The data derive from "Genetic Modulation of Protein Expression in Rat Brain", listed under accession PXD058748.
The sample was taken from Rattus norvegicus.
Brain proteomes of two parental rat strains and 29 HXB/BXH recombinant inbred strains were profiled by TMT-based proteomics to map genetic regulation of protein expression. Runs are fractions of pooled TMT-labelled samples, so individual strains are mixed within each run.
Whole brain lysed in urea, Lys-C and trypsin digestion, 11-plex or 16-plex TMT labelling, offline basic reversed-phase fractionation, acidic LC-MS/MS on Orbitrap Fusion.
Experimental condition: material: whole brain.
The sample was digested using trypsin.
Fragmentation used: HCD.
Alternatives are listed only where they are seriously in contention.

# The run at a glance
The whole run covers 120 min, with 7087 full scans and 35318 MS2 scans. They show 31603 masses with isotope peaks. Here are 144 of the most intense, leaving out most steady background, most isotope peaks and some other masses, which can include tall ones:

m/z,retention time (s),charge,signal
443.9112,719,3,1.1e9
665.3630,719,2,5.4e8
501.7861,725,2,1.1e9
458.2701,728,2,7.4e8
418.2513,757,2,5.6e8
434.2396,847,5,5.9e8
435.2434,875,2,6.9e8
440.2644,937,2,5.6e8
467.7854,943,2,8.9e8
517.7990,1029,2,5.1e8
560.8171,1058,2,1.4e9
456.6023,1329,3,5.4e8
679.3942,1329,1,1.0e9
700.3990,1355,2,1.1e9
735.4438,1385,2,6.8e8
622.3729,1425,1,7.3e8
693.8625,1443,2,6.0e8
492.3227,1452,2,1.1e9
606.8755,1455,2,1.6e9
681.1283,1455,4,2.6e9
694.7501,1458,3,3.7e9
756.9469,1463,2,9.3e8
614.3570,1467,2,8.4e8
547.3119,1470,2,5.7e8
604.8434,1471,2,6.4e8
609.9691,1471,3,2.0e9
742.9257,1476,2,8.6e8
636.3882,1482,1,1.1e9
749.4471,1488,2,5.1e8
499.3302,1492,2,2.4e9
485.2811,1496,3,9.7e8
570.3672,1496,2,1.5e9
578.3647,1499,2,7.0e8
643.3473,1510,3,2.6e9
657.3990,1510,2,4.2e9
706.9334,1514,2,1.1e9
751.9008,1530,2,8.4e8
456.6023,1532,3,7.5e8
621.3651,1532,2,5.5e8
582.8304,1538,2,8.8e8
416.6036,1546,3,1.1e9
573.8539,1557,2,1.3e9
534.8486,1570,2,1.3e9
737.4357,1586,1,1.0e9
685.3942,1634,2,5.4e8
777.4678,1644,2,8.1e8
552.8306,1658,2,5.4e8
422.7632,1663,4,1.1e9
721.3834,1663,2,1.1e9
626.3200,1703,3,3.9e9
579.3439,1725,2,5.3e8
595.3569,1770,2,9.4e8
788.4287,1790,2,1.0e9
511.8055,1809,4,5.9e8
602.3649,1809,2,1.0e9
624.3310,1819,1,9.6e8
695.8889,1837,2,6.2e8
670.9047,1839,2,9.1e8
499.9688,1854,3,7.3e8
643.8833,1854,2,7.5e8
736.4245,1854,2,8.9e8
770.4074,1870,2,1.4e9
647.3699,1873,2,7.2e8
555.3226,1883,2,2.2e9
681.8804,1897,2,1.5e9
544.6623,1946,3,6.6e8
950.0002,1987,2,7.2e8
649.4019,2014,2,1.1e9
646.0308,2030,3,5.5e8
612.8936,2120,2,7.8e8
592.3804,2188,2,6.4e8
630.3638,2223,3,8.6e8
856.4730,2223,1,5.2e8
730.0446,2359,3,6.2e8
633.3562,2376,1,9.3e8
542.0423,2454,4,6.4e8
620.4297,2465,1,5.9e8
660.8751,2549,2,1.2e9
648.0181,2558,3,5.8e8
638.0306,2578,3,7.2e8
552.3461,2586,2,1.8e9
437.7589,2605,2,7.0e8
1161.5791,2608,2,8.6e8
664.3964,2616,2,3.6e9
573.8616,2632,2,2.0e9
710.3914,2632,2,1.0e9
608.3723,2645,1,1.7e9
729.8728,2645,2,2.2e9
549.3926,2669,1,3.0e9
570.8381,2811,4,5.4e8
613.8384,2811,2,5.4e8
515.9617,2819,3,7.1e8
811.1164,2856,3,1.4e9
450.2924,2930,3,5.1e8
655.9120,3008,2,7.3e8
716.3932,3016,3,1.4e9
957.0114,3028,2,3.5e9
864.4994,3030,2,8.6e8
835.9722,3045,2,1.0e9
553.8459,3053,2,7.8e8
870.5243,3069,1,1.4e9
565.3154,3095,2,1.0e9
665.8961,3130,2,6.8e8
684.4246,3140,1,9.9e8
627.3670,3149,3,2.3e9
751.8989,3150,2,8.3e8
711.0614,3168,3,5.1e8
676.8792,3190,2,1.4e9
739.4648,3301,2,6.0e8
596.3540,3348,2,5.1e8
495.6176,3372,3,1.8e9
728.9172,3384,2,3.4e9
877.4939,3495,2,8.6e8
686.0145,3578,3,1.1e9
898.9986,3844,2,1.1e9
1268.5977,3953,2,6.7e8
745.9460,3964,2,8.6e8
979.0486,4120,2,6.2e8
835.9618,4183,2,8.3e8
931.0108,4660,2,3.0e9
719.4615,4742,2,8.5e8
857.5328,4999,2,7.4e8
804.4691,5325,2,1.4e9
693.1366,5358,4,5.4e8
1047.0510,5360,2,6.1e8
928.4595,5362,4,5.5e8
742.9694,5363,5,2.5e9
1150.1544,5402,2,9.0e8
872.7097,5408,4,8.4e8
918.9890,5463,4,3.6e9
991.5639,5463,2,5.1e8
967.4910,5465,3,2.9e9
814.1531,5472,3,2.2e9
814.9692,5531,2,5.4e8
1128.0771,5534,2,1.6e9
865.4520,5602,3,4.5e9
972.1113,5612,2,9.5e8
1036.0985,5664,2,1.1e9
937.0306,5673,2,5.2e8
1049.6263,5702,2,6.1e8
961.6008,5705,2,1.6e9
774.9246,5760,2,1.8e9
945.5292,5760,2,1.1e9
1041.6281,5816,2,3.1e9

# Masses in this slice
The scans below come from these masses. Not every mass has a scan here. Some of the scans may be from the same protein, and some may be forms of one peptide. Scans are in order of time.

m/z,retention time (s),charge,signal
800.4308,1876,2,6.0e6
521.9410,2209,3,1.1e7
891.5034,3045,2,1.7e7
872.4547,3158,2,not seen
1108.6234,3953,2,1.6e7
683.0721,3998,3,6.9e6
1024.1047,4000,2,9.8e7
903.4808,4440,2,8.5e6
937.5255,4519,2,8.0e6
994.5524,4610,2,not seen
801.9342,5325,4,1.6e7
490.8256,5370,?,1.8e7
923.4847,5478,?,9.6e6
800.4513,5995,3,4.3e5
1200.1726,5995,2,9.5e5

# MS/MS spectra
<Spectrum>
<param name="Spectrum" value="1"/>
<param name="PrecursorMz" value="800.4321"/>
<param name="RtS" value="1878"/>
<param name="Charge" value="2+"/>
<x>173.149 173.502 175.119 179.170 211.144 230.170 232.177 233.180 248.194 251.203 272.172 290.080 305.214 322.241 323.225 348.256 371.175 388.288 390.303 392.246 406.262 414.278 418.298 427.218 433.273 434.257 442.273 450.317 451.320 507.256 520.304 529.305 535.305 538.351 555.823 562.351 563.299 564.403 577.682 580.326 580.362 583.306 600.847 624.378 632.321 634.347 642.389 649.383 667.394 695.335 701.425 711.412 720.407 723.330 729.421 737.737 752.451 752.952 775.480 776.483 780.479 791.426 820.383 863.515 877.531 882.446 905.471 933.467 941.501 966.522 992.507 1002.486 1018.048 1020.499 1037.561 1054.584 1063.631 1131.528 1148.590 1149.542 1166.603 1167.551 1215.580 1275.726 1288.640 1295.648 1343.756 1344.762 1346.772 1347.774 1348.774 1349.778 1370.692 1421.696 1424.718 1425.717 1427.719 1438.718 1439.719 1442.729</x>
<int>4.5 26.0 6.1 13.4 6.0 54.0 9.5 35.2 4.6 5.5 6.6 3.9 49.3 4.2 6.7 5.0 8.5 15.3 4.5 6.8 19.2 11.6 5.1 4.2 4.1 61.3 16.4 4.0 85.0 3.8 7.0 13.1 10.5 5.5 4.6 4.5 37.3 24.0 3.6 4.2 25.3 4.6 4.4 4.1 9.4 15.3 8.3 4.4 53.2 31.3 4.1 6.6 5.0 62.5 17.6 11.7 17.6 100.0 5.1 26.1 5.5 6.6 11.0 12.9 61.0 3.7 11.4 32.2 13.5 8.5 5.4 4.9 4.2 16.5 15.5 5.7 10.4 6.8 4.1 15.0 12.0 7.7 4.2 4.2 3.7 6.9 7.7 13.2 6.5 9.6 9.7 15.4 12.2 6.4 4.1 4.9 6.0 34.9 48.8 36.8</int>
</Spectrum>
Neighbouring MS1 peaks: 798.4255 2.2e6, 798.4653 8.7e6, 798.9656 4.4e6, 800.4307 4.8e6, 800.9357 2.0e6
Explained peaks: 451.320 = y(1); 580.362 = y(2); 667.394 = y(3); 780.479 = y(4); 877.531 = y(5); 1037.561 = y(6); 1166.603 = y(7); 434.257 = b(1); 563.299 = b(2); 723.330 = b(3); 820.383 = b(4); 933.467 = b(5); 1020.499 = b(6); 1149.542 = b(7); 562.351 = y(2)-H2O; 649.383 = y(3)-H2O; 1148.590 = y(7)-H2O; 1002.486 = b(6)-H2O; 1131.528 = b(7)-H2O; 406.262 = a(1); 535.305 = a(2); 695.335 = a(3); 905.471 = a(5); 992.507 = a(6); 791.426 = prec-H2O^2+; 371.175 = int C[+57.0215]PL; 427.218 = int PLSE; 305.214 = tag ion
Interpretation: [+304.2071]-EEC[+57.0215]PLSEK[+304.2071], 0.99
From: Protein kintoun (Dnaaf2, Q5FVL7)

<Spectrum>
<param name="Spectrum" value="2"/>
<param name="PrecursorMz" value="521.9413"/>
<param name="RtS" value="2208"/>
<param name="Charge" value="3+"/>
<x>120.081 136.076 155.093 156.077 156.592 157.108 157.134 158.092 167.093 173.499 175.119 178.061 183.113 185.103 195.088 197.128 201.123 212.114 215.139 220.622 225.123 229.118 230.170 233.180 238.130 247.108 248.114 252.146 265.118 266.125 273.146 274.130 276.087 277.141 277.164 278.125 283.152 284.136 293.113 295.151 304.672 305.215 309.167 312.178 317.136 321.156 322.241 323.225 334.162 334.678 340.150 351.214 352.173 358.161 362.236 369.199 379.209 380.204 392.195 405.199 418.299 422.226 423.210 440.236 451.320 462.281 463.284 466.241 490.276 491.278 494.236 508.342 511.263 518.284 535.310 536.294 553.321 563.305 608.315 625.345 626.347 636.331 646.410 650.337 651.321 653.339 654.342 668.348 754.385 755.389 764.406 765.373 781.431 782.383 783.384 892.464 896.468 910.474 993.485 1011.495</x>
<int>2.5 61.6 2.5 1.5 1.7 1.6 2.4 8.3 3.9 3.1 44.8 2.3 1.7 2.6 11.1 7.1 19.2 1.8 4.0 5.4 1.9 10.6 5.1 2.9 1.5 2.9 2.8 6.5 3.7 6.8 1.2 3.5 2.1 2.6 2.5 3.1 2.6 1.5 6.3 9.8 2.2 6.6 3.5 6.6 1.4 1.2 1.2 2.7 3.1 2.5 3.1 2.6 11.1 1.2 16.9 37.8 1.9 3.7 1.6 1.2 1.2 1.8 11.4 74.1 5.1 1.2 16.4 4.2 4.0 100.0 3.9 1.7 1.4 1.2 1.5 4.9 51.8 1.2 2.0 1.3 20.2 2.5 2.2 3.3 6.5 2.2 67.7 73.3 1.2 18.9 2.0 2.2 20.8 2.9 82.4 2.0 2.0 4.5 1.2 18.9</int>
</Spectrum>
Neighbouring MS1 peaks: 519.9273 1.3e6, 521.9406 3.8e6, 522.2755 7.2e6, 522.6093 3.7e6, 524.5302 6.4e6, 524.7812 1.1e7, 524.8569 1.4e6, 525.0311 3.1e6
Explained peaks: 175.119 = y(1); 312.178 = y(2); 156.592 = y(2)^2+; 369.199 = y(3); 185.103 = y(3)^2+; 440.236 = y(4); 220.622 = y(4)^2+; 553.321 = y(5); 277.164 = y(5)^2+; 668.348 = y(6); 334.678 = y(6)^2+; 781.431 = y(7); 910.474 = y(8); 362.236 = b(1); 491.278 = b(2); 654.342 = b(3); 783.384 = b(4); 896.468 = b(5); 1011.495 = b(6); 157.108 = y(1)-H2O; 158.092 = y(1)-NH3; 295.151 = y(2)-NH3; 352.173 = y(3)-NH3; 422.226 = y(4)-H2O; 423.210 = y(4)-NH3; 536.294 = y(5)-NH3; 650.337 = y(6)-H2O; 651.321 = y(6)-NH3; 764.406 = y(7)-NH3; 892.464 = y(8)-H2O; 636.331 = b(3)-H2O; 765.373 = b(4)-H2O; 993.485 = b(6)-H2O; 463.284 = a(2); 626.347 = a(3); 755.389 = a(4); 167.093 = int GH-CO; 195.088 = int GH; 201.123 = int ID-CO; 229.118 = int ID; 265.118 = int EY-CO; 266.125 = int AGH; 293.113 = int EY; 340.150 = int EID-H2O; 358.161 = int EID; 379.209 = int IAGH; 136.076 = immonium Y; 305.215 = tag ion
Interpretation: [+304.2071]-GEYEIDIAGHR, 0.99
From: Pyruvate dehydrogenase phosphatase regulatory subunit, mitochondrial (Pdpr, A0A8I5ZQQ3)

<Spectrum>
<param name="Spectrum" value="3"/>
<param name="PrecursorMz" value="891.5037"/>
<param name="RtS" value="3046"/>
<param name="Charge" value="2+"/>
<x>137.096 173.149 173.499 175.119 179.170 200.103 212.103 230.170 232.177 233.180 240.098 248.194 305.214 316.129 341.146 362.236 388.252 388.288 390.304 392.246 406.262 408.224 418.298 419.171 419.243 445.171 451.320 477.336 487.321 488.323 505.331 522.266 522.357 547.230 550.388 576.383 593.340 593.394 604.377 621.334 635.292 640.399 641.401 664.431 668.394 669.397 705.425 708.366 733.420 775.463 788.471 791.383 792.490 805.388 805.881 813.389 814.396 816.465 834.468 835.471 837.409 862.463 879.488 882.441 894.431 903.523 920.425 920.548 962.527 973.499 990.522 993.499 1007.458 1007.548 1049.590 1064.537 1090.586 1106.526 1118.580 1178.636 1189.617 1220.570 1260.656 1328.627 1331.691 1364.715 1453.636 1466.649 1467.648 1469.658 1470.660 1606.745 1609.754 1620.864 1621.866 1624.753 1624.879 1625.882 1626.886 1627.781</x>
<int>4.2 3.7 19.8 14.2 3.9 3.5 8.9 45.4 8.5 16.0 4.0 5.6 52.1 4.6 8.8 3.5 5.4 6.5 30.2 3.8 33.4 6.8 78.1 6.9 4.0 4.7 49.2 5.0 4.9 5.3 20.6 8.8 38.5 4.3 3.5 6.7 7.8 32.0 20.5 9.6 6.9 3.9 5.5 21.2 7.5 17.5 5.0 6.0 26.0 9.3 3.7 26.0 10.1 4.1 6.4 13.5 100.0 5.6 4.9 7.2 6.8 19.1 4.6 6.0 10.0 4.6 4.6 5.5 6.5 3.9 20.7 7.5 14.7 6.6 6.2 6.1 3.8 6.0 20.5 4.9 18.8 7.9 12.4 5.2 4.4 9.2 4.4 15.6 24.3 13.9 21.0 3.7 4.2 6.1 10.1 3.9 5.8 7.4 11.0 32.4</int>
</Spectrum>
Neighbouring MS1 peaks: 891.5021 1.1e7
Explained peaks: 451.320 = y(1); 522.357 = y(2); 593.394 = y(3); 664.431 = y(4); 792.490 = y(5); 920.548 = y(6); 1049.590 = y(7); 1178.636 = y(8); 1364.715 = y(9); 418.298 = b(1); 604.377 = b(2); 733.420 = b(3); 862.463 = b(4); 990.522 = b(5); 1118.580 = b(6); 1189.617 = b(7); 1260.656 = b(8); 1331.691 = b(9); 505.331 = y(2)-NH3; 775.463 = y(5)-NH3; 903.523 = y(6)-NH3; 973.499 = b(5)-NH3; 390.304 = a(1); 576.383 = a(2); 705.425 = a(3); 834.468 = a(4); 962.527 = a(5); 1090.586 = a(6); 445.171 = int WEE; 305.214 = tag ion
Interpretation: [+304.2071]-LWEEQQAAAK[+304.2071], 0.99
From: Glucosidase 2 subunit beta (Prkcsh, F7EM53)

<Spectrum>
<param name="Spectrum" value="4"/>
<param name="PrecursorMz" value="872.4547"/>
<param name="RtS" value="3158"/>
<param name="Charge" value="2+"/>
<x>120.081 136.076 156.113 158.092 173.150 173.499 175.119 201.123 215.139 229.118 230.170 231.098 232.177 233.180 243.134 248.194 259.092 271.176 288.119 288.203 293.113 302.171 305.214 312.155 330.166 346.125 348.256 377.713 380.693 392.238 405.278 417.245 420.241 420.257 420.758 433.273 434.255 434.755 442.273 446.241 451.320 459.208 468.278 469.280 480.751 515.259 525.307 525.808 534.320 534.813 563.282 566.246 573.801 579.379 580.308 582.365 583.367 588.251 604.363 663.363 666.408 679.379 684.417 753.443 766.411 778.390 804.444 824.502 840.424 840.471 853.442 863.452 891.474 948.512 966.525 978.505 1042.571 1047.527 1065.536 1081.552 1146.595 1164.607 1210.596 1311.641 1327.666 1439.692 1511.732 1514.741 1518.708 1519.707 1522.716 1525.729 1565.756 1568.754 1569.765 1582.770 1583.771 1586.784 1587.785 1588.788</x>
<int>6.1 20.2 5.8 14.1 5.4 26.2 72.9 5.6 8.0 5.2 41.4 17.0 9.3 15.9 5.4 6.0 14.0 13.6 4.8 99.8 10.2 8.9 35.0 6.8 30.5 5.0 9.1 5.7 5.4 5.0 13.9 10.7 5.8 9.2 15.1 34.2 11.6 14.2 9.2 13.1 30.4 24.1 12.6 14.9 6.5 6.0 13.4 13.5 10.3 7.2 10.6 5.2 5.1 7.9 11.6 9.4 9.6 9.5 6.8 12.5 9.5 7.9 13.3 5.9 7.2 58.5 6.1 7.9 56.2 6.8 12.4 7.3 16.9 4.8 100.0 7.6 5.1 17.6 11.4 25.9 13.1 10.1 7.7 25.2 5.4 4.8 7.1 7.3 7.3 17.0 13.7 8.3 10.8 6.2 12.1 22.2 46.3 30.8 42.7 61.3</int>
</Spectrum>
Explained peaks: 175.119 = y(1); 288.203 = y(2); 417.245 = y(3); 580.308 = y(4); 679.379 = y(5); 766.411 = y(6); 853.442 = y(7); 966.525 = y(8); 1081.552 = y(9); 1210.596 = y(10); 1311.641 = y(11); 433.273 = b(1); 534.320 = b(2); 663.363 = b(3); 778.390 = b(4); 891.474 = b(5); 978.505 = b(6); 1065.536 = b(7); 1164.607 = b(8); 1327.666 = b(9); 158.092 = y(1)-NH3; 271.176 = y(2)-NH3; 563.282 = y(4)-NH3; 948.512 = y(8)-H2O; 1047.527 = b(7)-H2O; 1146.595 = b(8)-H2O; 1439.692 = b(10)-NH3; 405.278 = a(1); 863.452 = prec-H2O^2+; 201.123 = int IS; 215.139 = int EI-CO; 229.118 = int DI; 231.098 = int TE; 243.134 = int EI; 293.113 = int YE; 346.125 = int TED; 459.208 = int TEDI; 136.076 = immonium Y; 305.214 = tag ion
Interpretation: [+304.2071]-QTEDISSVYEIR, 0.99
From: Calcium/calmodulin-dependent protein kinase type 1B (Pnck, O70150)

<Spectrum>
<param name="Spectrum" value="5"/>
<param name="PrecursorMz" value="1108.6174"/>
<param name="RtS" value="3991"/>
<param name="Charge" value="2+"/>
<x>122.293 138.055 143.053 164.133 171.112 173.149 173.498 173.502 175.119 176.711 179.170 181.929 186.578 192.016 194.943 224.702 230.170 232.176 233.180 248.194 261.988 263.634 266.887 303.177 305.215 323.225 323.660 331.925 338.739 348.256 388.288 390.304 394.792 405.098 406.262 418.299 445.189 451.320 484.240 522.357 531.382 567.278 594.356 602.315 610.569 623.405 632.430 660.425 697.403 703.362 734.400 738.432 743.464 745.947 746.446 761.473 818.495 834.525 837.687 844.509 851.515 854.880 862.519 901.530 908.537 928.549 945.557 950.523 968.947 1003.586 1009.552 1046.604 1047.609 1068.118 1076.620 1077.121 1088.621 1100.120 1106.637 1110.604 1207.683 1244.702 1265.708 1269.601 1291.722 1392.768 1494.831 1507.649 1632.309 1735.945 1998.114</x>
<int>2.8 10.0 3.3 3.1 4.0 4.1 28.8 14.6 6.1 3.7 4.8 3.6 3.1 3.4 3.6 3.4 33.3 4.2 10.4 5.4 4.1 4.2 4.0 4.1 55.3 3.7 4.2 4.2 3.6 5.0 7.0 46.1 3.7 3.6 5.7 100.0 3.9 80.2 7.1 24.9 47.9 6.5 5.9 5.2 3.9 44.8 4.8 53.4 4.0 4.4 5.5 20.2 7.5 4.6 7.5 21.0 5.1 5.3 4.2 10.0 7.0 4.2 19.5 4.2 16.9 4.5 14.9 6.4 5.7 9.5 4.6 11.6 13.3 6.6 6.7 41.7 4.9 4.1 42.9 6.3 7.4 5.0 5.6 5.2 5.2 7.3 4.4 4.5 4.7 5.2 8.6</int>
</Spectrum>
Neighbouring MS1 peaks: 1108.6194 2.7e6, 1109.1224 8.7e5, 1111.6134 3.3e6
Explained peaks: 451.320 = y(1); 522.357 = y(2); 623.405 = y(3); 738.432 = y(4); 851.515 = y(5); 908.537 = y(6); 1106.637 = y(8); 1207.683 = y(9); 418.299 = b(1); 531.382 = b(2); 660.425 = b(3); 761.473 = b(4); 862.519 = b(5); 1009.552 = b(6); 1110.604 = b(7); 1088.621 = y(8)-H2O; 743.464 = b(4)-H2O; 844.509 = b(5)-H2O; 945.557 = b(6)-CH4SO; 1046.604 = b(7)-CH4SO; 1244.702 = b(9)-CH4SO; 390.304 = a(1); 632.430 = a(3); 834.525 = a(5); 1076.620 = prec-CH4SO^2+; 171.112 = int GI; 484.240 = int PTGID; 305.215 = tag ion; 1047.609 = b(7)-CH4SO isotope
Interpretation: [+304.2071]-ILETTM[+15.9949]TPTGIDTAK[+304.2071], 0.99
From: Synergin gamma (Synrg, Q9JKC9)

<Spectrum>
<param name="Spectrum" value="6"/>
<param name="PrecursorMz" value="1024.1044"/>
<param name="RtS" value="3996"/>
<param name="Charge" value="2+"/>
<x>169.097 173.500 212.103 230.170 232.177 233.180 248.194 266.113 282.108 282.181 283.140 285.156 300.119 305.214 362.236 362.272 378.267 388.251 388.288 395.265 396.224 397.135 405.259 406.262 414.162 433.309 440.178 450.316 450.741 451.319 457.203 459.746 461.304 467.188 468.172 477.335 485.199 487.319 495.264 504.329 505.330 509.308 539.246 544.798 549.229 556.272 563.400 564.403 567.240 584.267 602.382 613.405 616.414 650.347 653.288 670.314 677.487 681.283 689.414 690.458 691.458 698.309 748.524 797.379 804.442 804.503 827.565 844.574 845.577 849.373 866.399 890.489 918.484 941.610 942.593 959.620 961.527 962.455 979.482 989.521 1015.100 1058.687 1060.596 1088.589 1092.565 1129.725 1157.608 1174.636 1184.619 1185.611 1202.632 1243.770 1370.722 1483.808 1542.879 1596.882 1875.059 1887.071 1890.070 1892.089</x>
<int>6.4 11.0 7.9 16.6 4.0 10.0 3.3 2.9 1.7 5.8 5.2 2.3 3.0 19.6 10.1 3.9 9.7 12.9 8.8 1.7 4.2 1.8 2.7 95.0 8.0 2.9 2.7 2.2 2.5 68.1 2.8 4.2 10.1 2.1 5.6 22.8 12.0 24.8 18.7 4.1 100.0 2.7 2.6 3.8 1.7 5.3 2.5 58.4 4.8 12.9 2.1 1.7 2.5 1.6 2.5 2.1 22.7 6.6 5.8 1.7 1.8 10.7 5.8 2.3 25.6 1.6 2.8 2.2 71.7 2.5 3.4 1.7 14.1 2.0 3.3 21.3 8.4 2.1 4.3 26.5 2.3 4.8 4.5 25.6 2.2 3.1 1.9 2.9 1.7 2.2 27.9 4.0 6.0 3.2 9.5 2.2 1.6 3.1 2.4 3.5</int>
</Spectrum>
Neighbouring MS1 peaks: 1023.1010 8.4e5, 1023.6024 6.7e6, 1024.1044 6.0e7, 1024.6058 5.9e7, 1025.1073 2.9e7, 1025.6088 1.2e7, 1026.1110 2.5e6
Explained peaks: 451.319 = y(1); 564.403 = y(2); 677.487 = y(3); 748.524 = y(4); 845.577 = y(5); 959.620 = y(6); 1058.687 = y(7); 1129.725 = y(8); 1243.770 = y(9); 1542.879 = y(12); 406.262 = b(1); 505.330 = b(2); 602.382 = b(3); 689.414 = b(4); 804.442 = b(5); 918.484 = b(6); 989.521 = b(7); 1088.589 = b(8); 1202.632 = b(9); 1370.722 = b(11); 1483.808 = b(12); 1596.882 = b(13); 433.309 = y(1)-H2O; 942.593 = y(6)-NH3; 487.319 = b(2)-H2O; 1184.619 = b(9)-H2O; 1185.611 = b(9)-NH3; 378.267 = a(1); 477.335 = a(2); 890.489 = a(6); 961.527 = a(7); 1060.596 = a(8); 1174.636 = a(9); 1015.100 = prec-H2O^2+; 169.097 = int PA; 212.103 = int NP; 282.108 = int PSD-H2O; 282.181 = int PAI; 283.140 = int NPA; 285.156 = int NAV; 300.119 = int PSD; 395.265 = int PAIL; 396.224 = int NPAI; 414.162 = int PSDN; 485.199 = int PSDNA; 584.267 = int PSDNAV; 305.214 = tag ion
Interpretation: [+304.2071]-TVPSDNAVNPAILK[+304.2071], 0.99
From: Gamma-aminobutyric acid type B receptor subunit 2 (Gabbr2, O88871)

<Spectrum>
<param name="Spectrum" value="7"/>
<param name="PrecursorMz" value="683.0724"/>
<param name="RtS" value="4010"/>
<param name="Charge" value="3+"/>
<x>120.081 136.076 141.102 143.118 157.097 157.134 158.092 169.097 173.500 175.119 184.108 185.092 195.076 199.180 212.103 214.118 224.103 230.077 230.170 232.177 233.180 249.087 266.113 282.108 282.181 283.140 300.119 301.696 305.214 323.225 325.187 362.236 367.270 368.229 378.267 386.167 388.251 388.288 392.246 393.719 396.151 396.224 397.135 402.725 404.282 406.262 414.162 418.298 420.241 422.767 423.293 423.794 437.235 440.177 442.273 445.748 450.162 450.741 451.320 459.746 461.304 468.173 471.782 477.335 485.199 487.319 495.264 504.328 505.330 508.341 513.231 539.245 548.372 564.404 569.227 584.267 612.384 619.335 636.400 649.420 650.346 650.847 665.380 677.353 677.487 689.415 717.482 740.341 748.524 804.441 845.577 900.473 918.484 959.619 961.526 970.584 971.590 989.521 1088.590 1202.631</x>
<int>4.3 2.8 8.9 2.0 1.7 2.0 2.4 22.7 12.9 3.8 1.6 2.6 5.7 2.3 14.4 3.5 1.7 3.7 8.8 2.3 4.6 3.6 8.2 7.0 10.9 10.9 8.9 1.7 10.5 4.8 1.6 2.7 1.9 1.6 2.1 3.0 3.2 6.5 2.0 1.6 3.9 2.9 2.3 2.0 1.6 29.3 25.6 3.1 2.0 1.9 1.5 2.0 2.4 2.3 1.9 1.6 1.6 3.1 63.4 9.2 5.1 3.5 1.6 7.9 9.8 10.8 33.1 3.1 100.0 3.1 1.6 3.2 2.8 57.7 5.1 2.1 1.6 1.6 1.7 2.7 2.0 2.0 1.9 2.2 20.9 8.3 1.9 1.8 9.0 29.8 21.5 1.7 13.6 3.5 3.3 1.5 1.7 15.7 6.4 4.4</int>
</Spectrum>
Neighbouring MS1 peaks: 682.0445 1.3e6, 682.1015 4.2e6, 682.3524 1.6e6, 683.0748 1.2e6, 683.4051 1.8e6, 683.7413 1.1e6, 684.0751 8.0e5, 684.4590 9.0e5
The same neutral mass as scan 6, at another charge and at about the same time. Shared peaks include that scan's b(8), b(9), y(1), y(2), y(3), y(4), y(5) and y(6).
Explained peaks: 451.320 = y(1); 564.404 = y(2); 677.487 = y(3); 748.524 = y(4); 845.577 = y(5); 423.293 = y(5)^2+; 959.619 = y(6); 406.262 = b(1); 505.330 = b(2); 689.415 = b(4); 804.441 = b(5); 918.484 = b(6); 989.521 = b(7); 1088.590 = b(8); 1202.631 = b(9); 487.319 = b(2)-H2O; 900.473 = b(6)-H2O; 378.267 = a(1); 477.335 = a(2); 961.526 = a(7); 141.102 = int PA-CO; 157.097 = int PS-CO; 169.097 = int PA; 184.108 = int NP-CO; 185.092 = int PS; 212.103 = int NP; 214.118 = int VN; 230.077 = int DN; 282.108 = int PSD-H2O; 282.181 = int PAI; 283.140 = int NPA; 300.119 = int PSD; 396.224 = int NPAI; 414.162 = int PSDN; 485.199 = int PSDNA; 584.267 = int PSDNAV; 305.214 = tag ion
Interpretation: [+304.2071]-TVPSDNAVNPAILK[+304.2071], 0.99
From: Gamma-aminobutyric acid type B receptor subunit 2 (Gabbr2, O88871)

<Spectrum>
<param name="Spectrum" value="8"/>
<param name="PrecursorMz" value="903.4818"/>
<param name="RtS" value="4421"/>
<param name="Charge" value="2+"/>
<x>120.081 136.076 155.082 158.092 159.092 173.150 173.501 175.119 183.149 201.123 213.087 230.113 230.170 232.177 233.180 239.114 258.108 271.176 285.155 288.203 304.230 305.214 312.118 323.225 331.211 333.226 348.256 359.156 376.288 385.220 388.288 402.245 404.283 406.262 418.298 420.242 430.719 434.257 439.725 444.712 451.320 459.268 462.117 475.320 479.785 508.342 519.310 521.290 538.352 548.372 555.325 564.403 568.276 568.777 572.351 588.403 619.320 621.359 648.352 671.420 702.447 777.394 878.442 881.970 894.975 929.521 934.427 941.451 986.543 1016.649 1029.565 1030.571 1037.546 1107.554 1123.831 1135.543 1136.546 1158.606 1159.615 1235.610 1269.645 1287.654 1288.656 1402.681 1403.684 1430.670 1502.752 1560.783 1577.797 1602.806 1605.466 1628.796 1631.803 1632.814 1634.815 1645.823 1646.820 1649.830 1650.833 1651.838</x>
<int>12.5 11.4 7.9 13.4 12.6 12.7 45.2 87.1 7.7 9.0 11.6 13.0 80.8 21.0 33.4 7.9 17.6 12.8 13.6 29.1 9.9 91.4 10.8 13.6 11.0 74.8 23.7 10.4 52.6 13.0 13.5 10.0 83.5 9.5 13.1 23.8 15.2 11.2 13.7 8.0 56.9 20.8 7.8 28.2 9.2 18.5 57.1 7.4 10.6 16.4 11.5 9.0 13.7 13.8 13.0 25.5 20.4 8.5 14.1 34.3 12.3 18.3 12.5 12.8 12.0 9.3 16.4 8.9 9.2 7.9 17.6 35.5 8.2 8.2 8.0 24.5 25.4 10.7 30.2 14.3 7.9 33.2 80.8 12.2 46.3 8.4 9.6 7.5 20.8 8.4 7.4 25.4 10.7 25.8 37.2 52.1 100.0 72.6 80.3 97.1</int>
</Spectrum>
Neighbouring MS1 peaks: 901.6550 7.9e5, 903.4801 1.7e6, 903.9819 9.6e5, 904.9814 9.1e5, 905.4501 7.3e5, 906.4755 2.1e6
Explained peaks: 175.119 = y(1); 288.203 = y(2); 402.245 = y(3); 459.268 = y(4); 572.351 = y(5); 671.420 = y(6); 1029.565 = y(9); 1158.606 = y(10); 1287.654 = y(11); 1402.681 = y(12); 404.283 = b(1); 519.310 = b(2); 648.352 = b(3); 777.394 = b(4); 878.442 = b(5); 1135.543 = b(7); 158.092 = y(1)-NH3; 271.176 = y(2)-NH3; 385.220 = y(3)-NH3; 555.325 = y(5)-NH3; 1269.645 = y(11)-H2O; 376.288 = a(1); 1107.554 = a(7); 894.975 = prec-NH3^2+; 285.155 = int LGN; 359.156 = int ETQ; 305.214 = tag ion; 1136.546 = b(7) isotope
Interpretation: [+304.2071]-VDEETQEVLGNLR, 0.99
From: 45 kDa calcium-binding protein (Sdf4, Q91ZS3)

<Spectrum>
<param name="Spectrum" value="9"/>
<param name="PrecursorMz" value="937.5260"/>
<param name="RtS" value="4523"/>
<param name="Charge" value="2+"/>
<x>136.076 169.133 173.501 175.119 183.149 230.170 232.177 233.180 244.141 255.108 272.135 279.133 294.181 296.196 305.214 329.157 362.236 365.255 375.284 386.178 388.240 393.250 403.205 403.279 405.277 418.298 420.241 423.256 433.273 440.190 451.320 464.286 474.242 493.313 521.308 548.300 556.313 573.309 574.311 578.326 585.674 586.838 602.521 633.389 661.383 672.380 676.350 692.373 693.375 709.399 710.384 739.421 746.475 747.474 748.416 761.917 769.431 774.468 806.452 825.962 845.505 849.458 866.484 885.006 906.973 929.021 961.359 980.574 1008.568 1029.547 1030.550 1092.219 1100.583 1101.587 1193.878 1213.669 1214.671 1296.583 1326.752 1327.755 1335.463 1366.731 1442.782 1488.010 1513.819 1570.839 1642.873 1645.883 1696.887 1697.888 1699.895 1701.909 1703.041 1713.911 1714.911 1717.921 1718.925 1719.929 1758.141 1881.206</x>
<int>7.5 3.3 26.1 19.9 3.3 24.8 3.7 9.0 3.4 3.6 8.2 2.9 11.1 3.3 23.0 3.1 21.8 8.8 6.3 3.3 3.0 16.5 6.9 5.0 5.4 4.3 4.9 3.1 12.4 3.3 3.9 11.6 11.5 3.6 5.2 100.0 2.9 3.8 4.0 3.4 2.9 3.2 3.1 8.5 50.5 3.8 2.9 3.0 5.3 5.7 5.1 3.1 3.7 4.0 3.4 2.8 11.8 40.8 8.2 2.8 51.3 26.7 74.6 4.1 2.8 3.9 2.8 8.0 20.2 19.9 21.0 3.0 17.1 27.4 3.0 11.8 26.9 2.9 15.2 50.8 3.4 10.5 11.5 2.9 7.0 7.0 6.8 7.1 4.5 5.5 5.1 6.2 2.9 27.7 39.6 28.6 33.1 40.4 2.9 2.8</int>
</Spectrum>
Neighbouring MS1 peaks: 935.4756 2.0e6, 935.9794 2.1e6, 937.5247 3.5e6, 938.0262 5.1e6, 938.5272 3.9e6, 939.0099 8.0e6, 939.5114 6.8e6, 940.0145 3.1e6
Explained peaks: 175.119 = y(1); 403.205 = y(4); 474.242 = y(5); 573.309 = y(6); 672.380 = y(7); 769.431 = y(8); 866.484 = y(9); 1029.547 = y(10); 1100.583 = y(11); 1213.669 = y(12); 1326.752 = y(13); 362.236 = b(1); 433.273 = b(2); 548.300 = b(3); 661.383 = b(4); 774.468 = b(5); 845.505 = b(6); 1008.568 = b(7); 272.135 = y(2)-NH3; 329.157 = y(3)-NH3; 386.178 = y(4)-NH3; 849.458 = y(9)-NH3; 405.277 = a(2); 633.389 = a(4); 746.475 = a(5); 980.574 = a(7); 929.021 = prec-NH3^2+; 294.181 = int PPV; 296.196 = int PVV; 393.250 = int PPVV; 464.286 = int PPVVA; 521.308 = int PPVVAG; 136.076 = immonium Y; 305.214 = tag ion; 1030.550 = y(10) isotope
Interpretation: [+304.2071]-GADILAYPPVVAGGNR, 0.99
From: Xaa-Pro aminopeptidase 3 (Xpnpep3, B5DEQ3)

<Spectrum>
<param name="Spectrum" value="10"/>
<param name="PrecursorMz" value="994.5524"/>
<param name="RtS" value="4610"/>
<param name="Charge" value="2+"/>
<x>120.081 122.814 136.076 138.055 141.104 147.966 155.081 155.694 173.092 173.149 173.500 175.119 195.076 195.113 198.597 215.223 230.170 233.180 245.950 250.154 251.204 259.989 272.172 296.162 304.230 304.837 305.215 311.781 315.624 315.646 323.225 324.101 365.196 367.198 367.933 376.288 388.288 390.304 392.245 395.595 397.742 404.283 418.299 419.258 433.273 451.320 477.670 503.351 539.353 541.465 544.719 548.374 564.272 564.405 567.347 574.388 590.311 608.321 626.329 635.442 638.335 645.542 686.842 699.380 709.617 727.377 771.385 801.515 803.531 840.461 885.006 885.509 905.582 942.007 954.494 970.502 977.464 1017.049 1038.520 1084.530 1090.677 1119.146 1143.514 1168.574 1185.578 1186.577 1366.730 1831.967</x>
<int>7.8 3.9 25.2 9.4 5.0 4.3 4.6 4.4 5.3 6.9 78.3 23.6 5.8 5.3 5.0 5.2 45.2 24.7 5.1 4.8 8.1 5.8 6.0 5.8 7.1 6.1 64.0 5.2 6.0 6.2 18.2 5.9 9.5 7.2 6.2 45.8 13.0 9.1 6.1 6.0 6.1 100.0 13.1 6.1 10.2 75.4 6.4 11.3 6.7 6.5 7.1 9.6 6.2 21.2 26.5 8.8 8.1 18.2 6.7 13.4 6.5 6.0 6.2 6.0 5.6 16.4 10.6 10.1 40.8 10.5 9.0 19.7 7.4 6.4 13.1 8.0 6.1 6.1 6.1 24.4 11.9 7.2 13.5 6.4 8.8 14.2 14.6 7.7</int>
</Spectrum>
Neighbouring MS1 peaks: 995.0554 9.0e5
Explained peaks: 451.320 = y(1); 564.405 = y(2); 635.442 = y(3); 803.531 = y(5); 404.283 = b(1); 567.347 = b(2); 727.377 = b(3); 840.461 = b(4); 1084.530 = b(6); 1185.578 = b(7); 376.288 = a(1); 539.353 = a(2); 699.380 = a(3); 136.076 = immonium Y; 305.215 = tag ion
Interpretation: [+304.2071]-VYC[+57.0215]LEDTPAALK[+304.2071], 0.99
From: Netrin receptor UNC5B (Unc5b, O08722)

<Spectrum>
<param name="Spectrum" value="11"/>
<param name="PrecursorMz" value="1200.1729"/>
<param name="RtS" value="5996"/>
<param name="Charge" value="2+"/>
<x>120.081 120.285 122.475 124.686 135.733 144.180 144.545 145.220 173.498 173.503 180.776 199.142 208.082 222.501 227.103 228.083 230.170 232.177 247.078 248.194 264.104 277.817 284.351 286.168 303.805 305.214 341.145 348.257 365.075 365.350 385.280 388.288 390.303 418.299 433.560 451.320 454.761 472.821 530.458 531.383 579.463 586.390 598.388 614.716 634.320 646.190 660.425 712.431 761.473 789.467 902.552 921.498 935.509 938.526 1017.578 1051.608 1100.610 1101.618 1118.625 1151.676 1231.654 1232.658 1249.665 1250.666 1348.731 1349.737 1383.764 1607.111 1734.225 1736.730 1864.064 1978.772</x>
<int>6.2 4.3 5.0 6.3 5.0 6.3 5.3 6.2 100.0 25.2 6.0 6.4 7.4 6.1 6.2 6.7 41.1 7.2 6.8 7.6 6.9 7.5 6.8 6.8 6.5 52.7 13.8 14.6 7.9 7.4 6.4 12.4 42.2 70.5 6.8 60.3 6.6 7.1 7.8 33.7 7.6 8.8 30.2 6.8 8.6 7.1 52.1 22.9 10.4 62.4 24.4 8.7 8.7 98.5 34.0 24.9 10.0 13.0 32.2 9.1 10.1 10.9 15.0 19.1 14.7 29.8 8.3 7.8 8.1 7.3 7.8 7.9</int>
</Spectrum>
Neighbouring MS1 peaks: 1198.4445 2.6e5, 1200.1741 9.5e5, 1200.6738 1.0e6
Explained peaks: 451.320 = y(1); 598.388 = y(2); 712.431 = y(3); 938.526 = y(5); 1051.608 = y(6); 418.299 = b(1); 531.383 = b(2); 660.425 = b(3); 789.467 = b(4); 902.552 = b(5); 1017.578 = b(6); 1118.625 = b(7); 1249.665 = b(8); 1348.731 = b(9); 921.498 = y(5)-NH3; 1100.610 = b(7)-H2O; 1231.654 = b(8)-H2O; 390.303 = a(1); 761.473 = a(4); 227.103 = int PE; 341.145 = int PEN; 120.081 = immonium F; 305.214 = tag ion; 1101.618 = b(7)-H2O isotope; 1232.658 = b(8)-H2O isotope; 1250.666 = b(8) isotope
Interpretation: [+304.2071]-ILEEIDTMVLPENFK[+304.2071], 0.99
From: BAG family molecular chaperone regulator 1 (Bag1, B0K019)

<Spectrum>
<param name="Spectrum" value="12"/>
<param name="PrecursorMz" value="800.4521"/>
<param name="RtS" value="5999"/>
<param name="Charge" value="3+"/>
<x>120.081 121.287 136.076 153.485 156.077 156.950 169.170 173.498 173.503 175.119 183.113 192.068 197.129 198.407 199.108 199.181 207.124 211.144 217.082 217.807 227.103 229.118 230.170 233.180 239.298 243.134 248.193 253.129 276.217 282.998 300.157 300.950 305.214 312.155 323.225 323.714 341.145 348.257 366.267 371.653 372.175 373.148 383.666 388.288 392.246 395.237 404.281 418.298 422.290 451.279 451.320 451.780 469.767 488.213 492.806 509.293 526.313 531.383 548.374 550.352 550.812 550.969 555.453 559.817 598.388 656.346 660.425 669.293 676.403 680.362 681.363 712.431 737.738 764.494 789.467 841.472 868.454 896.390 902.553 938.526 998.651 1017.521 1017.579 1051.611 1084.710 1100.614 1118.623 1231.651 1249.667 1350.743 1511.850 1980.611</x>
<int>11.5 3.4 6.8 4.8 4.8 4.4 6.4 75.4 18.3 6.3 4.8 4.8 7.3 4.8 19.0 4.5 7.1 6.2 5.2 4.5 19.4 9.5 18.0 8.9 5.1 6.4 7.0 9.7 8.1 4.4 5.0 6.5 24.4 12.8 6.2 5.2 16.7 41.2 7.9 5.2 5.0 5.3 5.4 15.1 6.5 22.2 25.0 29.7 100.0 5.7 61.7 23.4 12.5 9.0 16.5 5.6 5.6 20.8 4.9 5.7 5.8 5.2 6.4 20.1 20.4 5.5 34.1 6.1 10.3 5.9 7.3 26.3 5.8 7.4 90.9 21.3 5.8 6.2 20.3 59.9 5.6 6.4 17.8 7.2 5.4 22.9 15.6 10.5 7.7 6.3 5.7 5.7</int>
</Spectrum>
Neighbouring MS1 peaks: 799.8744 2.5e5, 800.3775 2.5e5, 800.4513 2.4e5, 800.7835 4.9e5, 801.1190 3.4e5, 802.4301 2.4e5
Same neutral mass as scan 11, in a different charge state and at about the same time. Recurring here: scan 11's b(6), b(7), b(8), y(1), y(2), y(3), y(5) and y(6).
Explained peaks: 451.320 = y(1); 598.388 = y(2); 712.431 = y(3); 841.472 = y(4); 938.526 = y(5); 469.767 = y(5)^2+; 1051.611 = y(6); 526.313 = y(6)^2+; 418.298 = b(1); 531.383 = b(2); 660.425 = b(3); 789.467 = b(4); 902.553 = b(5); 1017.579 = b(6); 1118.623 = b(7); 1249.667 = b(8); 1100.614 = b(7)-H2O; 1231.651 = b(8)-H2O; 341.145 = int PEN; 372.175 = int LEE; 488.213 = int PENF; 120.081 = immonium F; 305.214 = tag ion
Interpretation: [+304.2071]-ILEEIDTMVLPENFK[+304.2071], 0.99
From: BAG family molecular chaperone regulator 1 (Bag1, B0K019)

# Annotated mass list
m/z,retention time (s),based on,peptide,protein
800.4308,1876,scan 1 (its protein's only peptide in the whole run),[+304.2071]-EEC[+57.0215]PLSEK[+304.2071],Dnaaf2 (rests on one peptide)
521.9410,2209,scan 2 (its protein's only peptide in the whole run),[+304.2071]-GEYEIDIAGHR,Pdpr (rests on one peptide)
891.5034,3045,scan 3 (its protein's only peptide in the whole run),[+304.2071]-LWEEQQAAAK[+304.2071],Prkcsh (rests on one peptide)
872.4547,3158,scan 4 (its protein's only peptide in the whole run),[+304.2071]-QTEDISSVYEIR,Pnck (rests on one peptide)
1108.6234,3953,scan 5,[+304.2071]-ILETTM[+15.9949]TPTGIDTAK[+304.2071],Synrg
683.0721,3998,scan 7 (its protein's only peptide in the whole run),[+304.2071]-TVPSDNAVNPAILK[+304.2071],Gabbr2 (rests on one peptide)
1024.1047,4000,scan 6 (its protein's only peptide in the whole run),[+304.2071]-TVPSDNAVNPAILK[+304.2071],Gabbr2 (rests on one peptide)
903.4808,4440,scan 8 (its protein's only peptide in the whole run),[+304.2071]-VDEETQEVLGNLR,Sdf4 (rests on one peptide)
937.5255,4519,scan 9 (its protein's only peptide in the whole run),[+304.2071]-GADILAYPPVVAGGNR,Xpnpep3 (rests on one peptide)
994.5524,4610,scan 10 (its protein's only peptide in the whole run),[+304.2071]-VYC[+57.0215]LEDTPAALK[+304.2071],Unc5b (rests on one peptide)
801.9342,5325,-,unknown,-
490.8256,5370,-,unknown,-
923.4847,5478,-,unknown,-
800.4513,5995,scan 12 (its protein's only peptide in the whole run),[+304.2071]-ILEEIDTMVLPENFK[+304.2071],Bag1 (rests on one peptide)
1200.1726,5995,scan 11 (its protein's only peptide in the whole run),[+304.2071]-ILEEIDTMVLPENFK[+304.2071],Bag1 (rests on one peptide)